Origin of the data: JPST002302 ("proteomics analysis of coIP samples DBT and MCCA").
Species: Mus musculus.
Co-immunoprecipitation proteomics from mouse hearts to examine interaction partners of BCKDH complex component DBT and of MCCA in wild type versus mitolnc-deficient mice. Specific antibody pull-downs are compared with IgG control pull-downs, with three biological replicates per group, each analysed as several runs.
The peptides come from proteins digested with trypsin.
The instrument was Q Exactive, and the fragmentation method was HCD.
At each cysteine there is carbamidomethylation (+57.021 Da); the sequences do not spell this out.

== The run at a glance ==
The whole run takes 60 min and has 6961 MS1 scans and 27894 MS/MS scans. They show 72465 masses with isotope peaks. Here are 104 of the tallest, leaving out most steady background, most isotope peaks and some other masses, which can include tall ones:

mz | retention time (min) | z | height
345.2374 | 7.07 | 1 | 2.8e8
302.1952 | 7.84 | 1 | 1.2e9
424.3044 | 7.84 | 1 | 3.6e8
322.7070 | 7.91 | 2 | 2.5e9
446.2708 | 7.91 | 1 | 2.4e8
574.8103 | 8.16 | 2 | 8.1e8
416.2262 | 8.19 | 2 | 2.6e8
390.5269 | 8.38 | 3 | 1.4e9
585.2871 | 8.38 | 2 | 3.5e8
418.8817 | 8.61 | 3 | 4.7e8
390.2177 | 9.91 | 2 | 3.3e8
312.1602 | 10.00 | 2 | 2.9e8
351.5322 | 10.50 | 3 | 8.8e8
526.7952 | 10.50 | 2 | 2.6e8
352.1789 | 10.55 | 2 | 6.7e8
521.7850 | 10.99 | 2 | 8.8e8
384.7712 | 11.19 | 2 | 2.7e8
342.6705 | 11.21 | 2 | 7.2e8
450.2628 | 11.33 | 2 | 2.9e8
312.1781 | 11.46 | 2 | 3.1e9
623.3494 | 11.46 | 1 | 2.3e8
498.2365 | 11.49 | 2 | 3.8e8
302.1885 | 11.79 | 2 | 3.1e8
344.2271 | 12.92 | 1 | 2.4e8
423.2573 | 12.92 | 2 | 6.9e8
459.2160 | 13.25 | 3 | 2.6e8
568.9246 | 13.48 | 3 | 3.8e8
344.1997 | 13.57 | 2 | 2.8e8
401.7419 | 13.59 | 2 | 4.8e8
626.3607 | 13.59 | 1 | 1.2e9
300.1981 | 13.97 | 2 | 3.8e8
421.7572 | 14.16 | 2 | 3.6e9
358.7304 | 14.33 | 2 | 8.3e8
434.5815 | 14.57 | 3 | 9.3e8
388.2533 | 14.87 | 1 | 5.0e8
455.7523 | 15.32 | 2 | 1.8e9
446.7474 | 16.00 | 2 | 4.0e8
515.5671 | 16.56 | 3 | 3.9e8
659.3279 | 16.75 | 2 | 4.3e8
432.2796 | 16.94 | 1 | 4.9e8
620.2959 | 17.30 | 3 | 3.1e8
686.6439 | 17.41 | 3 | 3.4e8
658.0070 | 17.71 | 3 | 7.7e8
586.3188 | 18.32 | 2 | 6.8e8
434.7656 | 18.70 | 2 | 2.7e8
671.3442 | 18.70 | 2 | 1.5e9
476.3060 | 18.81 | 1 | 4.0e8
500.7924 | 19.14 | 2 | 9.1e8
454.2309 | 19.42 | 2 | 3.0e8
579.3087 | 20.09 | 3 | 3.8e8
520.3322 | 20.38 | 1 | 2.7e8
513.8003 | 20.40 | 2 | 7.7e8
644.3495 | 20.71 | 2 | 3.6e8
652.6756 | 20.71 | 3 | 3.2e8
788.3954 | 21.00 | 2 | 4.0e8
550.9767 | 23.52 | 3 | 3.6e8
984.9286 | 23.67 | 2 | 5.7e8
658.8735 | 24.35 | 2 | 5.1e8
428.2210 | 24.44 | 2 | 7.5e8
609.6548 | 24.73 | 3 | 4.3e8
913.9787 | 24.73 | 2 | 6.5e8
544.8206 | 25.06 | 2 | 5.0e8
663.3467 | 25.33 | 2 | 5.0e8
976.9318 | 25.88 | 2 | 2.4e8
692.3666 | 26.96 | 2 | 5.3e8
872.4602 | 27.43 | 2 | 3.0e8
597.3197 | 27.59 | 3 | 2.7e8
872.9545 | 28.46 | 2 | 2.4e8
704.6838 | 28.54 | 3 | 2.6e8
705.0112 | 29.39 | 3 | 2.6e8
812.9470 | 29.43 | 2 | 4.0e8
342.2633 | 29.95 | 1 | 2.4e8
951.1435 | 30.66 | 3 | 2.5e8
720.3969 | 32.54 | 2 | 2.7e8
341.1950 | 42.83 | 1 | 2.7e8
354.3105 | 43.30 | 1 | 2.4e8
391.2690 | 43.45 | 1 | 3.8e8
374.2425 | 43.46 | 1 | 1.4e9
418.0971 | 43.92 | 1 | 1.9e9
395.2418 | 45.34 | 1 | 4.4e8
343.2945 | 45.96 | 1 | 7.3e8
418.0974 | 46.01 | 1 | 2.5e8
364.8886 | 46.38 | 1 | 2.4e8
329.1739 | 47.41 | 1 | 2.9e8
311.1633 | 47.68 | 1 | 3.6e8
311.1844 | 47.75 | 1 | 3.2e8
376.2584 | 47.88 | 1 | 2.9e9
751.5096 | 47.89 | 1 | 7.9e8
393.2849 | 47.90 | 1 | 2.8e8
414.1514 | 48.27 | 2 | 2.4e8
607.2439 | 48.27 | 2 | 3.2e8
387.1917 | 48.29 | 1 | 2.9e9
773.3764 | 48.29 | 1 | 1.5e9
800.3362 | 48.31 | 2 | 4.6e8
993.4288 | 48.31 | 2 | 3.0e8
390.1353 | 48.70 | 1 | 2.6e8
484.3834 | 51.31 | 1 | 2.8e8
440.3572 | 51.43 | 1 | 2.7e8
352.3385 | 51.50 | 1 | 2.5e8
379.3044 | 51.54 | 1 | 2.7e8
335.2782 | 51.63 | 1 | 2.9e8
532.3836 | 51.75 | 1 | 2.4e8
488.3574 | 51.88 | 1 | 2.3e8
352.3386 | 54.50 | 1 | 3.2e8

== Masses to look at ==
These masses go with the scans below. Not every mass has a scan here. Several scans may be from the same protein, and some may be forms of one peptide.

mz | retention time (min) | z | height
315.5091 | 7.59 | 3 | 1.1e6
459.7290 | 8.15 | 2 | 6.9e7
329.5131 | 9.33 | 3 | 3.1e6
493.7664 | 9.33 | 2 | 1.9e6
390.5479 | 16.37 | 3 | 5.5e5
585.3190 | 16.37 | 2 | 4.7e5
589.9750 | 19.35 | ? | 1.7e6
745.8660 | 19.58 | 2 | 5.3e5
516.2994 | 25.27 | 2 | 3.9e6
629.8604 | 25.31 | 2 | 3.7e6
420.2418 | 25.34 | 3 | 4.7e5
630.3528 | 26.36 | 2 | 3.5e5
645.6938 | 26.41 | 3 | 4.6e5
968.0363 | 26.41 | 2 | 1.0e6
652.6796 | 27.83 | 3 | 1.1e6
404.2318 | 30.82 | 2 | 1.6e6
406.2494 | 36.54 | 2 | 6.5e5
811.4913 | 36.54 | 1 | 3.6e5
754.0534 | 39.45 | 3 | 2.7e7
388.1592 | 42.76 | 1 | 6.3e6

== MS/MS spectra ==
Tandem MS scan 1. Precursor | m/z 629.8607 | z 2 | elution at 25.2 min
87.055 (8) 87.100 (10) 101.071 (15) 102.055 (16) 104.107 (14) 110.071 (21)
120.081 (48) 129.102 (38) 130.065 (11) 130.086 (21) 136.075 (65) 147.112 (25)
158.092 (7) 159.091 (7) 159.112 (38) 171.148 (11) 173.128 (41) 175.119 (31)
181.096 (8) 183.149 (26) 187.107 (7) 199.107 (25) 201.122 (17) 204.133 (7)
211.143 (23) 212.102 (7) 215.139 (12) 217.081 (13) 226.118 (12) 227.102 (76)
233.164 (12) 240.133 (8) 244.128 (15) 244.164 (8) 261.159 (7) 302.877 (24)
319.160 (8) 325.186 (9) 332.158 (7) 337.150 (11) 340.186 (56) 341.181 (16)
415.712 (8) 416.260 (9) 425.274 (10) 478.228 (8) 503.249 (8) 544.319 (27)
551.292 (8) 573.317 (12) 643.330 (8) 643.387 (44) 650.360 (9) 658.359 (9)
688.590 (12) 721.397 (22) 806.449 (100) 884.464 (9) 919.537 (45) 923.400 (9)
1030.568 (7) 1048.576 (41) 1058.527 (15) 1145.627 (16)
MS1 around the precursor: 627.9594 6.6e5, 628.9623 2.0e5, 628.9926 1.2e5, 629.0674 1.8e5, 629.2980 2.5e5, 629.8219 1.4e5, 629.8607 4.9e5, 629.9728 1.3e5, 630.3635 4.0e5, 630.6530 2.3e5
Putative peptide: LPEIYVQLQR
Confidence: 0.99
Peak labels: y6 at 806.45 | imm Y at 136.08 | b3 at 340.19 | y7 at 919.54 | y5 at 643.39 | y8 at 1048.58 | y1 at 175.12 | y4 at 544.32 | a2 at 183.15 | b2 at 211.14 | imm E at 102.06 | y9 at 1145.63 | imm Q at 101.07 | y9^2 at 573.32 | y3 at 416.26 | PEIY internal at 503.25 | y8-H2O at 1030.57 | y1-NH3 at 158.09

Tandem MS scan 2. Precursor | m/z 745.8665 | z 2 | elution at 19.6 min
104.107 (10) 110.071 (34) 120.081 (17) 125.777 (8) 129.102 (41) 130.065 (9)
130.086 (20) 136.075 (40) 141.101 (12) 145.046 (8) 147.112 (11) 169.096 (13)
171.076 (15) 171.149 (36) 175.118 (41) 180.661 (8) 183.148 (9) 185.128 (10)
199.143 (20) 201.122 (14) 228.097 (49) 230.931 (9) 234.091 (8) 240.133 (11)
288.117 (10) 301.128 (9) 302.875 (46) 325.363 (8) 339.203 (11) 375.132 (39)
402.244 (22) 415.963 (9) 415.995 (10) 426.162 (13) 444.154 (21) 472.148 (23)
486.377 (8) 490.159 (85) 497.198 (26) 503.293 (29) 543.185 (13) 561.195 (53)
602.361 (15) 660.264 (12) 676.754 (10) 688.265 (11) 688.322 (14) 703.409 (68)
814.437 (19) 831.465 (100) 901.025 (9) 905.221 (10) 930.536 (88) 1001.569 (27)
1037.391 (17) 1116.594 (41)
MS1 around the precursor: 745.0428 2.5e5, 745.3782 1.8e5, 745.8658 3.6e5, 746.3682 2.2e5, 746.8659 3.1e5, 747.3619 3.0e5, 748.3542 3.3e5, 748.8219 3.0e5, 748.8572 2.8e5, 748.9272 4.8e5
Putative peptide: [Delta:H(2)C(2)]-SGGM[Oxidation]DAVQTVTGGLR
Confidence: 0.90
Peak labels: y8 at 831.47 | y9 at 930.54 | b5 at 490.16 | y7 at 703.41 | b6 at 561.20 | b3 at 228.10 | y1 at 175.12 | y11 at 1116.59 | b4 at 375.13 | y5 at 503.29 | y10 at 1001.57 | b6-CH4SO at 497.20 | b5-H2O at 472.15 | y4 at 402.24 | y8-NH3 at 814.44 | b2 at 171.08 | y6 at 602.36 | TV internal at 201.12 | b6-H2O at 543.19 | b5-CH4SO at 426.16 | b7 at 660.26

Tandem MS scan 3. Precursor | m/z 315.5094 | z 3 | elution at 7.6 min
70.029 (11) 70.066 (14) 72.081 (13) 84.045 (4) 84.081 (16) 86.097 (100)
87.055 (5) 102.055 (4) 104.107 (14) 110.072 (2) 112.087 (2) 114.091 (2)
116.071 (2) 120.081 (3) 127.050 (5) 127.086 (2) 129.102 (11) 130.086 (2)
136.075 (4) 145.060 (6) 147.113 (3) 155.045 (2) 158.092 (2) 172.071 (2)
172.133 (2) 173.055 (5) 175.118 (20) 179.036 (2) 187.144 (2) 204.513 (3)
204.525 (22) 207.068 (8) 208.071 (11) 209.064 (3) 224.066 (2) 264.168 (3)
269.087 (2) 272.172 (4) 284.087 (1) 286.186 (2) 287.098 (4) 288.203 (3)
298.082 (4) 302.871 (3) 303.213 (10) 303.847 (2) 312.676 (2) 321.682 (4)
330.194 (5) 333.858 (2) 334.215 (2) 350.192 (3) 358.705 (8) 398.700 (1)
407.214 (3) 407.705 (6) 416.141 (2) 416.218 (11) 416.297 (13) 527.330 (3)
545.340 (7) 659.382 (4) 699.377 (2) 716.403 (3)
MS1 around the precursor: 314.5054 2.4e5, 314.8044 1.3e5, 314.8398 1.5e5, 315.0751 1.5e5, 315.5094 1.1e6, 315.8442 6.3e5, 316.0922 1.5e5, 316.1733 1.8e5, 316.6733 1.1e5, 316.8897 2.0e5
Putative peptide: LDGNEIKR
Confidence: 0.99
Peak labels: imm L/I at 86.10 | y1 at 175.12 | imm K-NH3 at 84.08 | y3 at 416.30 | y7^2 at 416.22 | y2 at 303.21 | y6^2 at 358.71 | y4 at 545.34 | DG-CO internal at 145.06 | y7-NH3^2 at 407.71 | imm N at 87.06 | y5^2 at 330.19 | DG internal at 173.06 | imm E at 102.06 | y5-NH3^2 at 321.68 | y5 at 659.38 | imm E-H2O at 84.05 | DGN internal at 287.10 | y6 at 716.40 | y6-NH3^2 at 350.19 | y4-H2O^2 at 264.17 | y4-H2O at 527.33 | y7-H2O^2 at 407.21 | y6-NH3 at 699.38 | GN internal at 172.07 | y1-NH3 at 158.09 | DGNE internal at 416.14 | y2-NH3 at 286.19 | imm R-NH3 at 112.09

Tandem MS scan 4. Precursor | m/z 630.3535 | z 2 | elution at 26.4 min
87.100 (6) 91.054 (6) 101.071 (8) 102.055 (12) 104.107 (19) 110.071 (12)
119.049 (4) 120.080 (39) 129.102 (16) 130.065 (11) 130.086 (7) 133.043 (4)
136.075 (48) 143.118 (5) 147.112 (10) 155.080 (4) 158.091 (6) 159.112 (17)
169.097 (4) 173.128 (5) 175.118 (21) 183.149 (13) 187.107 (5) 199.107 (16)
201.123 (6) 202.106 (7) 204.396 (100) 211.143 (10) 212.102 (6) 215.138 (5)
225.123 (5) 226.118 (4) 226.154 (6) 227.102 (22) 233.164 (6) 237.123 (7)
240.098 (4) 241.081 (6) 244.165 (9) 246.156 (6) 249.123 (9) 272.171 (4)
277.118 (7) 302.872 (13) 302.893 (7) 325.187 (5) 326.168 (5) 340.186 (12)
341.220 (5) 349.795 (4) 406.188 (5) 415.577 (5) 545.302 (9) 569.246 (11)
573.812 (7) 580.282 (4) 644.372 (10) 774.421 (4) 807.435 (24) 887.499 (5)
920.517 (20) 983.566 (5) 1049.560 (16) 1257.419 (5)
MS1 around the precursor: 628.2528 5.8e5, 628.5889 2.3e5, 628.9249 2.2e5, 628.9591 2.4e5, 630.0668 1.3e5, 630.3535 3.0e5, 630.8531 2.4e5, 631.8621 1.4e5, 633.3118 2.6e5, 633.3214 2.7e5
Relative to scan 1, the neutral mass is about 0.99 Da heavier. Shared peaks include scan 1's b2, b3 and y1. Moved by the same mass: that scan's y4 to 545.30, y5 to 644.37, y6 to 807.44, y7 to 920.52, y8 to 1049.56.
Putative peptide: LPEIYVQLQ[Deamidated]R
Confidence: 0.60
Alternatives: LPEIYVQ[Deamidated]LQR - 0.40
Too few site-determining ions to place the modification firmly.
Peak labels (first sequence): imm Y at 136.08 | y6 at 807.44 | y1 at 175.12 | y7 at 920.52 | y8 at 1049.56 | a2 at 183.15 | b3 at 340.19 | imm E at 102.06 | y5 at 644.37 | b2 at 211.14 | y4 at 545.30 | imm Q at 101.07 | y9^2 at 573.81 | y1-NH3 at 158.09 | VQL internal at 341.22

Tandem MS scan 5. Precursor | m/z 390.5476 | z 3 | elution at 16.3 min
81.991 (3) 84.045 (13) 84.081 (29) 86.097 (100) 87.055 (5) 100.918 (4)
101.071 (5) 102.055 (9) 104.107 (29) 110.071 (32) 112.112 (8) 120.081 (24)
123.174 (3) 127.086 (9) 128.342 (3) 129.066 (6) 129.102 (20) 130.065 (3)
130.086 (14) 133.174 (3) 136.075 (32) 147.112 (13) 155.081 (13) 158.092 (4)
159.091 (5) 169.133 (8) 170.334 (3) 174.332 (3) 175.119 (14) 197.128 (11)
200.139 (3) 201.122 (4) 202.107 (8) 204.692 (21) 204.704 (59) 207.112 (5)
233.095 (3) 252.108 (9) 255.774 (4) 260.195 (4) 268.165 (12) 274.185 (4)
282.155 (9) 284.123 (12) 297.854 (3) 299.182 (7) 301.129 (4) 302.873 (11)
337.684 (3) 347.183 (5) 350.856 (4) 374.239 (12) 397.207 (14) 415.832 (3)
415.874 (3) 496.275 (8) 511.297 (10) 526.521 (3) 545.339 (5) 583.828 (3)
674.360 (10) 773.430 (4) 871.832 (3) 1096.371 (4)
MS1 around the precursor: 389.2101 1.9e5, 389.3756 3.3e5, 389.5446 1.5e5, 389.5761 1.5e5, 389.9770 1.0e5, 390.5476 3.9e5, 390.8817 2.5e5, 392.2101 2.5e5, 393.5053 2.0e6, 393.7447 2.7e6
Putative peptide: [Delta:H(2)C(2)]-IGAEVYHNLK
Confidence: 0.90
Peak labels: imm L/I at 86.10 | imm Y at 136.08 | imm H at 110.07 | imm K-NH3 at 84.08 | y1-H2O at 129.10 | b4 at 397.21 | y1-NH3 at 130.09 | y1 at 147.11 | imm E-H2O at 84.05 | y3 at 374.24 | b3 at 268.17 | b2 at 197.13 | y4 at 511.30 | y5 at 674.36 | HN internal at 252.11 | imm E at 102.06 | a1 at 112.11 | a2 at 169.13 | b5 at 496.28 | GA internal at 129.07 | imm N at 87.06 | GA-CO internal at 101.07 | YH internal at 301.13 | y2 at 260.20 | y6 at 773.43 | y5^2 at 337.68

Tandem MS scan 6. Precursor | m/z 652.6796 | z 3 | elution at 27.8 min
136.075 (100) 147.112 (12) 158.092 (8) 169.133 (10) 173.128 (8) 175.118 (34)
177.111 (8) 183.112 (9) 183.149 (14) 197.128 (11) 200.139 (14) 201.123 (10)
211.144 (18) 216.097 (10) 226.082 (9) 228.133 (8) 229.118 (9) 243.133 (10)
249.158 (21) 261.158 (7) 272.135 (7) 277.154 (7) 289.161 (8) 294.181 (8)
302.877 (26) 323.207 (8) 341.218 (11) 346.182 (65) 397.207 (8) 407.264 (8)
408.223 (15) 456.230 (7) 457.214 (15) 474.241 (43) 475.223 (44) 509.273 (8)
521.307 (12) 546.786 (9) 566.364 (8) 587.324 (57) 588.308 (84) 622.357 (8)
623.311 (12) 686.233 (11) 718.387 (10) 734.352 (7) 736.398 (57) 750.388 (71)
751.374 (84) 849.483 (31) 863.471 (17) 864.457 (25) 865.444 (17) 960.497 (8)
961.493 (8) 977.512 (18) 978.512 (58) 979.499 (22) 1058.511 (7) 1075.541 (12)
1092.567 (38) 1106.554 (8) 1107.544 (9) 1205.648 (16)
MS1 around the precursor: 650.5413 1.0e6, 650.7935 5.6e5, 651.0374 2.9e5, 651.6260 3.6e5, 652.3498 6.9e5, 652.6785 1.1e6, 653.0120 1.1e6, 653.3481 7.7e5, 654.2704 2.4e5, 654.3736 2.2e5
Putative peptide: IPPVNTNLENLYLQGNR at M+1
Confidence: 0.90
Peak labels: imm Y at 136.08 | y6 at 750.39 | y3 at 346.18 | y8+i at 978.51 | y5 at 587.32 | b7 at 736.40 | y4 at 474.24 | b10 at 1092.57 | y1 at 175.12 | b8 at 849.48 | LY-CO internal at 249.16 | y8 at 977.51 | b2 at 211.14 | y7 at 863.47 | b11 at 1205.65 | y4-NH3 at 457.21 | PPVN internal at 408.22 | NL-CO internal at 200.14 | a2 at 183.15 | b5 at 521.31 | b10-NH3 at 1075.54 | PPVNTN internal at 623.31 | PV internal at 197.13 | PV-CO internal at 169.13 | NT internal at 216.10 | b7-H2O at 718.39 | LE internal at 243.13 | PPV internal at 294.18 | y2 at 289.16 | b6 at 622.36 | y9 at 1106.55 | b4 at 407.26 | b9-NH3 at 961.49 | PPVNT internal at 509.27 | NL internal at 228.13 | y1-NH3 at 158.09 | LY internal at 277.15 | y2-NH3 at 272.14 | y4-H2O at 456.23

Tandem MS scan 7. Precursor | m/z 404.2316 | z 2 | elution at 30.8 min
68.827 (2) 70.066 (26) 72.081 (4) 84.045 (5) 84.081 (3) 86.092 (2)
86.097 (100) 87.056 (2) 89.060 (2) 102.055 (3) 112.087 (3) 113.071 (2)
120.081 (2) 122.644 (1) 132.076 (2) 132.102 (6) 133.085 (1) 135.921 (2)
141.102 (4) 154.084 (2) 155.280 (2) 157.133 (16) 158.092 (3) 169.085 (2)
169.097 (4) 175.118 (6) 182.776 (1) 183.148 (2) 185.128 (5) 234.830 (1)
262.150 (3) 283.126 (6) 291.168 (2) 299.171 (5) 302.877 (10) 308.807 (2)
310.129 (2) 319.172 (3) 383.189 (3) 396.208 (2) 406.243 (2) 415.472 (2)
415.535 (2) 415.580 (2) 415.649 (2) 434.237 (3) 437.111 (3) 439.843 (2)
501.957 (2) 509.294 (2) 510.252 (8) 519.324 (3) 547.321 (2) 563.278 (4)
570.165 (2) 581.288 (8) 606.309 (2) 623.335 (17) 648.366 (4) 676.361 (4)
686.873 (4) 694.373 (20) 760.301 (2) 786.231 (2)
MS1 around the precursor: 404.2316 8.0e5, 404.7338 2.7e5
Putative peptide: LANLIEI, carrying a sodium ion in place of a proton (+21.982 Da) at an undetermined site
Confidence: 0.90
Peak labels: imm L/I at 86.10 | y6 at 694.37 | y5 at 623.34 | a2 at 157.13 | y1 at 132.10 | y2 at 283.13 | b3 at 299.17 | b2 at 185.13 | b6 at 676.36 | a6 at 648.37 | y4 at 509.29 | y3 at 396.21 | imm N at 87.06 | y5-NH3 at 606.31

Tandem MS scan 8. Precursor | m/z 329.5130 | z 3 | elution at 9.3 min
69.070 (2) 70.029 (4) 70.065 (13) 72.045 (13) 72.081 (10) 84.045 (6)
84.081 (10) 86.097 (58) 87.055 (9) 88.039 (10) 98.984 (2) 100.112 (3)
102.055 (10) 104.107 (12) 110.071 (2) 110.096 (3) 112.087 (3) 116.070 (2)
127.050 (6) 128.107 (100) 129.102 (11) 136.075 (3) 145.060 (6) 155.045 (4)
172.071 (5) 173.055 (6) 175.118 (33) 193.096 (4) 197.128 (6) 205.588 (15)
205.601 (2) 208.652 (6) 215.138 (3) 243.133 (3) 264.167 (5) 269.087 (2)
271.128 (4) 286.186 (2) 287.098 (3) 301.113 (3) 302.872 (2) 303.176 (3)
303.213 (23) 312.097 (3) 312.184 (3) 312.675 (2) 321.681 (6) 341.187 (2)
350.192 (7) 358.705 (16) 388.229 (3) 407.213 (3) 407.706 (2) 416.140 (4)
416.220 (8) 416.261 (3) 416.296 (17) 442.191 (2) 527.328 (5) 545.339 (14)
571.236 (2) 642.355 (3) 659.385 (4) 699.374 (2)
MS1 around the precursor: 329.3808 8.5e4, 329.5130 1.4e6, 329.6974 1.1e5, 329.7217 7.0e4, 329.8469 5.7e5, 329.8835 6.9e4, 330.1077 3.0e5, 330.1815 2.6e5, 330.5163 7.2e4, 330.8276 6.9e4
Against scan 3, this peptide measures about 42.01 Da heavier. Recurring here: scan 3's y1, y2, y3, y4, y5, y6^2 and y7^2.
Putative peptide: [Acetyl]-LDGNEIKR
Confidence: 0.90
Peak labels: a1 at 128.11 | imm L/I at 86.10 | y1 at 175.12 | y2 at 303.21 | y3 at 416.30 | y6^2 at 358.71 | y4 at 545.34 | imm D at 88.04 | imm E at 102.06 | imm K-NH3 at 84.08 | imm N at 87.06 | y7^2 at 416.22 | y6-NH3^2 at 350.19 | DG-CO internal at 145.06 | imm E-H2O at 84.05 | DG internal at 173.06 | y3^2 at 208.65 | y5-NH3^2 at 321.68 | y4-H2O^2 at 264.17 | y4-H2O at 527.33 | GN internal at 172.07 | y5 at 659.39 | DGNE internal at 416.14 | b2 at 271.13 | y7-H2O^2 at 407.21 | imm R-NH3 at 112.09 | DGN internal at 287.10 | GNE internal at 301.11 | y5-NH3 at 642.36 | a2 at 243.13 | y7-NH3^2 at 407.71 | y2-NH3 at 286.19 | y6-NH3 at 699.37 | b4 at 442.19 | b5 at 571.24

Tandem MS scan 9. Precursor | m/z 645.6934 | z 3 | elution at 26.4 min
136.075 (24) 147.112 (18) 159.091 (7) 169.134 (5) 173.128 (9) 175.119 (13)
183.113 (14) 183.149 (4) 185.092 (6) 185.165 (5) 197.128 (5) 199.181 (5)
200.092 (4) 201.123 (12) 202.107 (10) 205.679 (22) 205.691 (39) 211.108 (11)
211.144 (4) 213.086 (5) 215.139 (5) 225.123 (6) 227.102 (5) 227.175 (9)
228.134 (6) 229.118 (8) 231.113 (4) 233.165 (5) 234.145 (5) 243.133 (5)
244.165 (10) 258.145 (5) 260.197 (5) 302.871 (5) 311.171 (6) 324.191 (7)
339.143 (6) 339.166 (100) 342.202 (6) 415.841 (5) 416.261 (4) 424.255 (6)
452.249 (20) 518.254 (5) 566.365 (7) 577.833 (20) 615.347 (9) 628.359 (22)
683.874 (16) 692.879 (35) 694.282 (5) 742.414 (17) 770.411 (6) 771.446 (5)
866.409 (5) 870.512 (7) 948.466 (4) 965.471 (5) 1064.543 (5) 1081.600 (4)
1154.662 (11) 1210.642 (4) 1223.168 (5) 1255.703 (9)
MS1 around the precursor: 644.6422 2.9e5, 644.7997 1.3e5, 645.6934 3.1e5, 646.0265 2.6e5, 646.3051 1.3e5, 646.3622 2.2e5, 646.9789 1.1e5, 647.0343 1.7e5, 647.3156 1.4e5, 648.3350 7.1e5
Putative peptide: [Gln->pyro-Glu]-QVQLVETGGGLVRPGNSLK
Confidence: 0.99
Peak labels: b3 at 339.17 | y14^2 at 692.88 | y13^2 at 628.36 | y12^2 at 577.83 | b4 at 452.25 | y1 at 147.11 | y15^2 at 742.41 | y14-H2O^2 at 683.87 | a2 at 183.11 | SL internal at 201.12 | b2 at 211.11 | y12 at 1154.66 | y6 at 615.35 | SL-CO internal at 173.13 | y13 at 1255.70 | VE internal at 229.12 | y8 at 870.51 | LVE-H2O internal at 324.19 | VQ internal at 228.13 | a4 at 424.26 | a3 at 311.17 | LVE internal at 342.20 | y2 at 260.20 | y7 at 771.45

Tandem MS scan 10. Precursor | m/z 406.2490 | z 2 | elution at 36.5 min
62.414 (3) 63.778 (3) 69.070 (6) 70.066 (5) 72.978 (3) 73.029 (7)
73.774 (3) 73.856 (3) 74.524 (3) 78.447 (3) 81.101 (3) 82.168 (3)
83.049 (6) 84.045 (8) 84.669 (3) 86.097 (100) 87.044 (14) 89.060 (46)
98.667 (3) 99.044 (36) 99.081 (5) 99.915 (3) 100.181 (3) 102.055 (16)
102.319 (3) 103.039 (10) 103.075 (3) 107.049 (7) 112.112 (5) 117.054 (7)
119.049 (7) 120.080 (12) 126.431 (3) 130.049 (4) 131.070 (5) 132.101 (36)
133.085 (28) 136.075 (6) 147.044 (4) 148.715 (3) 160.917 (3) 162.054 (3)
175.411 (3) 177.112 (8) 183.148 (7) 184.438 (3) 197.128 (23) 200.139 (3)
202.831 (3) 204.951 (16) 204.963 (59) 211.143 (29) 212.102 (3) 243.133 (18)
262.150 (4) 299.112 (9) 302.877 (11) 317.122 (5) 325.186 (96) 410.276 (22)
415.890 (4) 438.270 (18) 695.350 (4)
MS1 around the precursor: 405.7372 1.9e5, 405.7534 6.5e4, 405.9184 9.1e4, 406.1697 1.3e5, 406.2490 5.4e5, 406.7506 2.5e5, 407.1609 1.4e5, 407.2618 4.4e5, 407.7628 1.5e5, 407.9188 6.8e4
Putative peptide: [Delta:H(2)C(2)]-LANLIEI
Confidence: 0.90
Peak labels: imm L/I at 86.10 | b3 at 325.19 | y1 at 132.10 | b2 at 211.14 | a4 at 410.28 | b4 at 438.27 | y2-H2O at 243.13 | imm E at 102.06 | imm E-H2O at 84.05 | a2 at 183.15 | a1 at 112.11

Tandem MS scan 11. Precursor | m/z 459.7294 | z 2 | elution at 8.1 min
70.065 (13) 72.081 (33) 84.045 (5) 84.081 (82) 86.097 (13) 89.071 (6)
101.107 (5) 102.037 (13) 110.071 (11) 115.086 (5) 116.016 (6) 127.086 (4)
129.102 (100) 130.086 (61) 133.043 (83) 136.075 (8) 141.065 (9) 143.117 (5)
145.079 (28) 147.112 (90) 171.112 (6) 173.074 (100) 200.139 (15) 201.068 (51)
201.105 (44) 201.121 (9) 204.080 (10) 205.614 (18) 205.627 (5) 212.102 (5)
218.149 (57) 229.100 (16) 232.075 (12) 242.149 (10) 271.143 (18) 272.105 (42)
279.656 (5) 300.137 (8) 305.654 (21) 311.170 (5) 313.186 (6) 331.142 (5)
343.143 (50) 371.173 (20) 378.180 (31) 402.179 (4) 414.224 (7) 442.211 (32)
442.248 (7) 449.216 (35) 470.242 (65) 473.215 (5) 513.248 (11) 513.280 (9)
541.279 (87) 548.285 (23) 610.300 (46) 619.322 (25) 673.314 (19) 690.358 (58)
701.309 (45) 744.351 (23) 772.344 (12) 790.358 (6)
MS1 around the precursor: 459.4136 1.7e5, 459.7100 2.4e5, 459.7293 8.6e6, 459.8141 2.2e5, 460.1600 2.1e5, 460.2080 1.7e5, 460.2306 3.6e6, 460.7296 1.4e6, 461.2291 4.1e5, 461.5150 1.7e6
Putative peptide: NQQVACAK
Confidence: 0.90
Peak labels: y1-H2O at 129.10 | y1 at 147.11 | b5 at 541.28 | imm C(cam) at 133.04 | imm K-NH3 at 84.08 | b4 at 470.24 | y1-NH3 at 130.09 | y2 at 218.15 | b6 at 701.31 | y4 at 449.22 | imm V at 72.08 | y3 at 378.18 | y5 at 548.29 | a7 at 744.35 | b3 at 371.17 | a6 at 673.31 | y2-H2O at 200.14 | b7 at 772.34 | a5 at 513.28 | y2-NH3 at 201.12 | imm Q-NH3 at 84.05 | imm K at 101.11 | VAC internal at 331.14 | VACA internal at 402.18

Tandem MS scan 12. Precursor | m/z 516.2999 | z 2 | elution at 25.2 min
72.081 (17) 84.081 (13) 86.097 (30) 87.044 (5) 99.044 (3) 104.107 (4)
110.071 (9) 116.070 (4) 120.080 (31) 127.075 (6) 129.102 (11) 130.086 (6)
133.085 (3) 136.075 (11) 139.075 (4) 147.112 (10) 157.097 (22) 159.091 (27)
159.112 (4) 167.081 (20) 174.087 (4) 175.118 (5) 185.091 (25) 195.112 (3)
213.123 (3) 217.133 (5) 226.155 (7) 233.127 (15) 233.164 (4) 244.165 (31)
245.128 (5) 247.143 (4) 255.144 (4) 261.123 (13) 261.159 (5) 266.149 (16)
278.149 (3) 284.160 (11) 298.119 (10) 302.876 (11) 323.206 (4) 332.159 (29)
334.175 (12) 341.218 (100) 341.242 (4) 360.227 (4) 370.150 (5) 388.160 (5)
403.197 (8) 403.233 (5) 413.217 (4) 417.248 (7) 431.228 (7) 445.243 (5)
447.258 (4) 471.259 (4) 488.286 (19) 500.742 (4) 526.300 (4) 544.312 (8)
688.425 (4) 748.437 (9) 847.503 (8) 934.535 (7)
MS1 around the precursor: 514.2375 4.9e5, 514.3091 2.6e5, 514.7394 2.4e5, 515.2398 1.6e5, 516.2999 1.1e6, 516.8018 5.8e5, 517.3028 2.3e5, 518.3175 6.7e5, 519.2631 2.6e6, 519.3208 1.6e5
Putative peptide: PSVFIFPPK
Confidence: 0.90
Peak labels: y3 at 341.22 | y2 at 244.17 | imm F at 120.08 | imm L/I at 86.10 | b2 at 185.09 | a2 at 157.10 | b2-H2O at 167.08 | y4 at 488.29 | imm V at 72.08 | b3-H2O at 266.15 | imm K-NH3 at 84.08 | SVF internal at 334.18 | b3 at 284.16 | y1-H2O at 129.10 | y1 at 147.11 | y6 at 748.44 | y7 at 847.50 | b5 at 544.31 | y8 at 934.54 | b4 at 431.23 | y2-H2O at 226.16 | y1-NH3 at 130.09 | FP-CO internal at 217.13 | FP internal at 245.13 | FI internal at 261.16 | a4 at 403.23 | VF internal at 247.14 | FI-CO internal at 233.16 | SVFI internal at 447.26 | y3-H2O at 323.21 | b4-H2O at 413.22 | VFI internal at 360.23 | y4-NH3 at 471.26 | b5-H2O at 526.30 | PP internal at 195.11

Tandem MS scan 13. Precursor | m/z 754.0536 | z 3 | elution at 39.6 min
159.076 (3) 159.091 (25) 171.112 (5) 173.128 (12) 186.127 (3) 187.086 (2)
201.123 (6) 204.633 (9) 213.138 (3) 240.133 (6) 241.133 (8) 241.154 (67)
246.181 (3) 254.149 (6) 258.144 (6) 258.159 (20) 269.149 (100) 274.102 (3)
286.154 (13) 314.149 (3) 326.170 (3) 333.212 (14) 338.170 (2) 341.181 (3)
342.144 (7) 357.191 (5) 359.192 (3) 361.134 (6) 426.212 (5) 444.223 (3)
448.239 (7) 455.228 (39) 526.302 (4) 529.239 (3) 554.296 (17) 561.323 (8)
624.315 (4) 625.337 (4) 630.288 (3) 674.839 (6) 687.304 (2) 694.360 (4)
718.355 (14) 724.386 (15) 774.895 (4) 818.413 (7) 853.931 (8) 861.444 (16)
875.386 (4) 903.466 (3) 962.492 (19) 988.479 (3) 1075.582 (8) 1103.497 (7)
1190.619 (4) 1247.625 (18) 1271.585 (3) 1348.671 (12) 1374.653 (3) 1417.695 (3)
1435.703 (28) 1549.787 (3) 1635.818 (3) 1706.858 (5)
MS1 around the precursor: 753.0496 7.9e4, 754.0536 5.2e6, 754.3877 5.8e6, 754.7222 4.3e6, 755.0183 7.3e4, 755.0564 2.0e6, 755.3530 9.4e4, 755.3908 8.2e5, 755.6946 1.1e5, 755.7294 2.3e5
Putative peptide: NGAQQGRLSVGSVYRPNQNGR at M+2
Confidence: 0.30
Alternatives: N[Deamidated]GAQQGRLSVGSVYRPNQNGR at M+1 - 0.15
The 1 Da shift has two readings: isotope or deamidation.
Peak labels (first sequence): y11 at 1247.63 | y10 at 1190.62 | y11^2 at 624.32 | b14 at 1417.70

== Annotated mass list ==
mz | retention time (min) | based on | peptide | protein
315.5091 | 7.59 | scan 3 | LDGNEIKR | Fmod
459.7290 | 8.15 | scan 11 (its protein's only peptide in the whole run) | NQQVACAK | Asb9 (rests on one peptide)
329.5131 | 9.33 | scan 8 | [Acetyl]-LDGNEIKR | Fmod
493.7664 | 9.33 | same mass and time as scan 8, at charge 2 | [Acetyl]-LDGNEIKR | Fmod
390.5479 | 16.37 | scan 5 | [Delta:H(2)C(2)]-IGAEVYHNLK | Eno1
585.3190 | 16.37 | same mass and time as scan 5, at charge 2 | [Delta:H(2)C(2)]-IGAEVYHNLK | Eno1
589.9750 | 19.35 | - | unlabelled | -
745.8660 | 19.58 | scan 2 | [Delta:H(2)C(2)]-SGGM[Oxidation]DAVQTVTGGLR | Ehd4
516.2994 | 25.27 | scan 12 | PSVFIFPPK | Ighg2a (or a close relative)
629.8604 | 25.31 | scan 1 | LPEIYVQLQR | Ehd4
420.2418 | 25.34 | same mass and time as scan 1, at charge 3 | LPEIYVQLQR | Ehd4
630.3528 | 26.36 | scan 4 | LPEIYVQLQ[Deamidated]R (site uncertain) | Ehd4
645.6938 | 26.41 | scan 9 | [Gln->pyro-Glu]-QVQLVETGGGLVRPGNSLK | Ighv13-2
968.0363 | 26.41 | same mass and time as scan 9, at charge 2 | [Gln->pyro-Glu]-QVQLVETGGGLVRPGNSLK | Ighv13-2
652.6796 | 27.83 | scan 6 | IPPVNTNLENLYLQGNR at M+1 | Fmod
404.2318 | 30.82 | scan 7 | LANLIEI + a sodium ion in place of a proton (+21.982 Da) (site open) | Fmod (or a close relative)
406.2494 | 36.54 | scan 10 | [Delta:H(2)C(2)]-LANLIEI | Fmod (or a close relative)
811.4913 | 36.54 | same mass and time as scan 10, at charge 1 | [Delta:H(2)C(2)]-LANLIEI | Fmod (or a close relative)
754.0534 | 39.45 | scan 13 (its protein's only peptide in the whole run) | NGAQQGRLSVGSVYRPNQNGR at M+2 (only a guess) | Loxl1, if the peptide is right (rests on one peptide)
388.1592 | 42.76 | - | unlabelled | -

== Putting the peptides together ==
- Scans 1, 2 and 4: 2 peptides of EH domain-containing protein 4 (Ehd4, Q9EQP2). These scans cover residues 15-29 and 338-347 of its 541 residues.
- Scans 3, 6, 7, 8 and 10: 3 peptides of Fibromodulin (Fmod, P50608). These scans cover residues 308-324, 350-357 and 370-376 of its 376 residues. 1 of the peptides could also come from a close relative.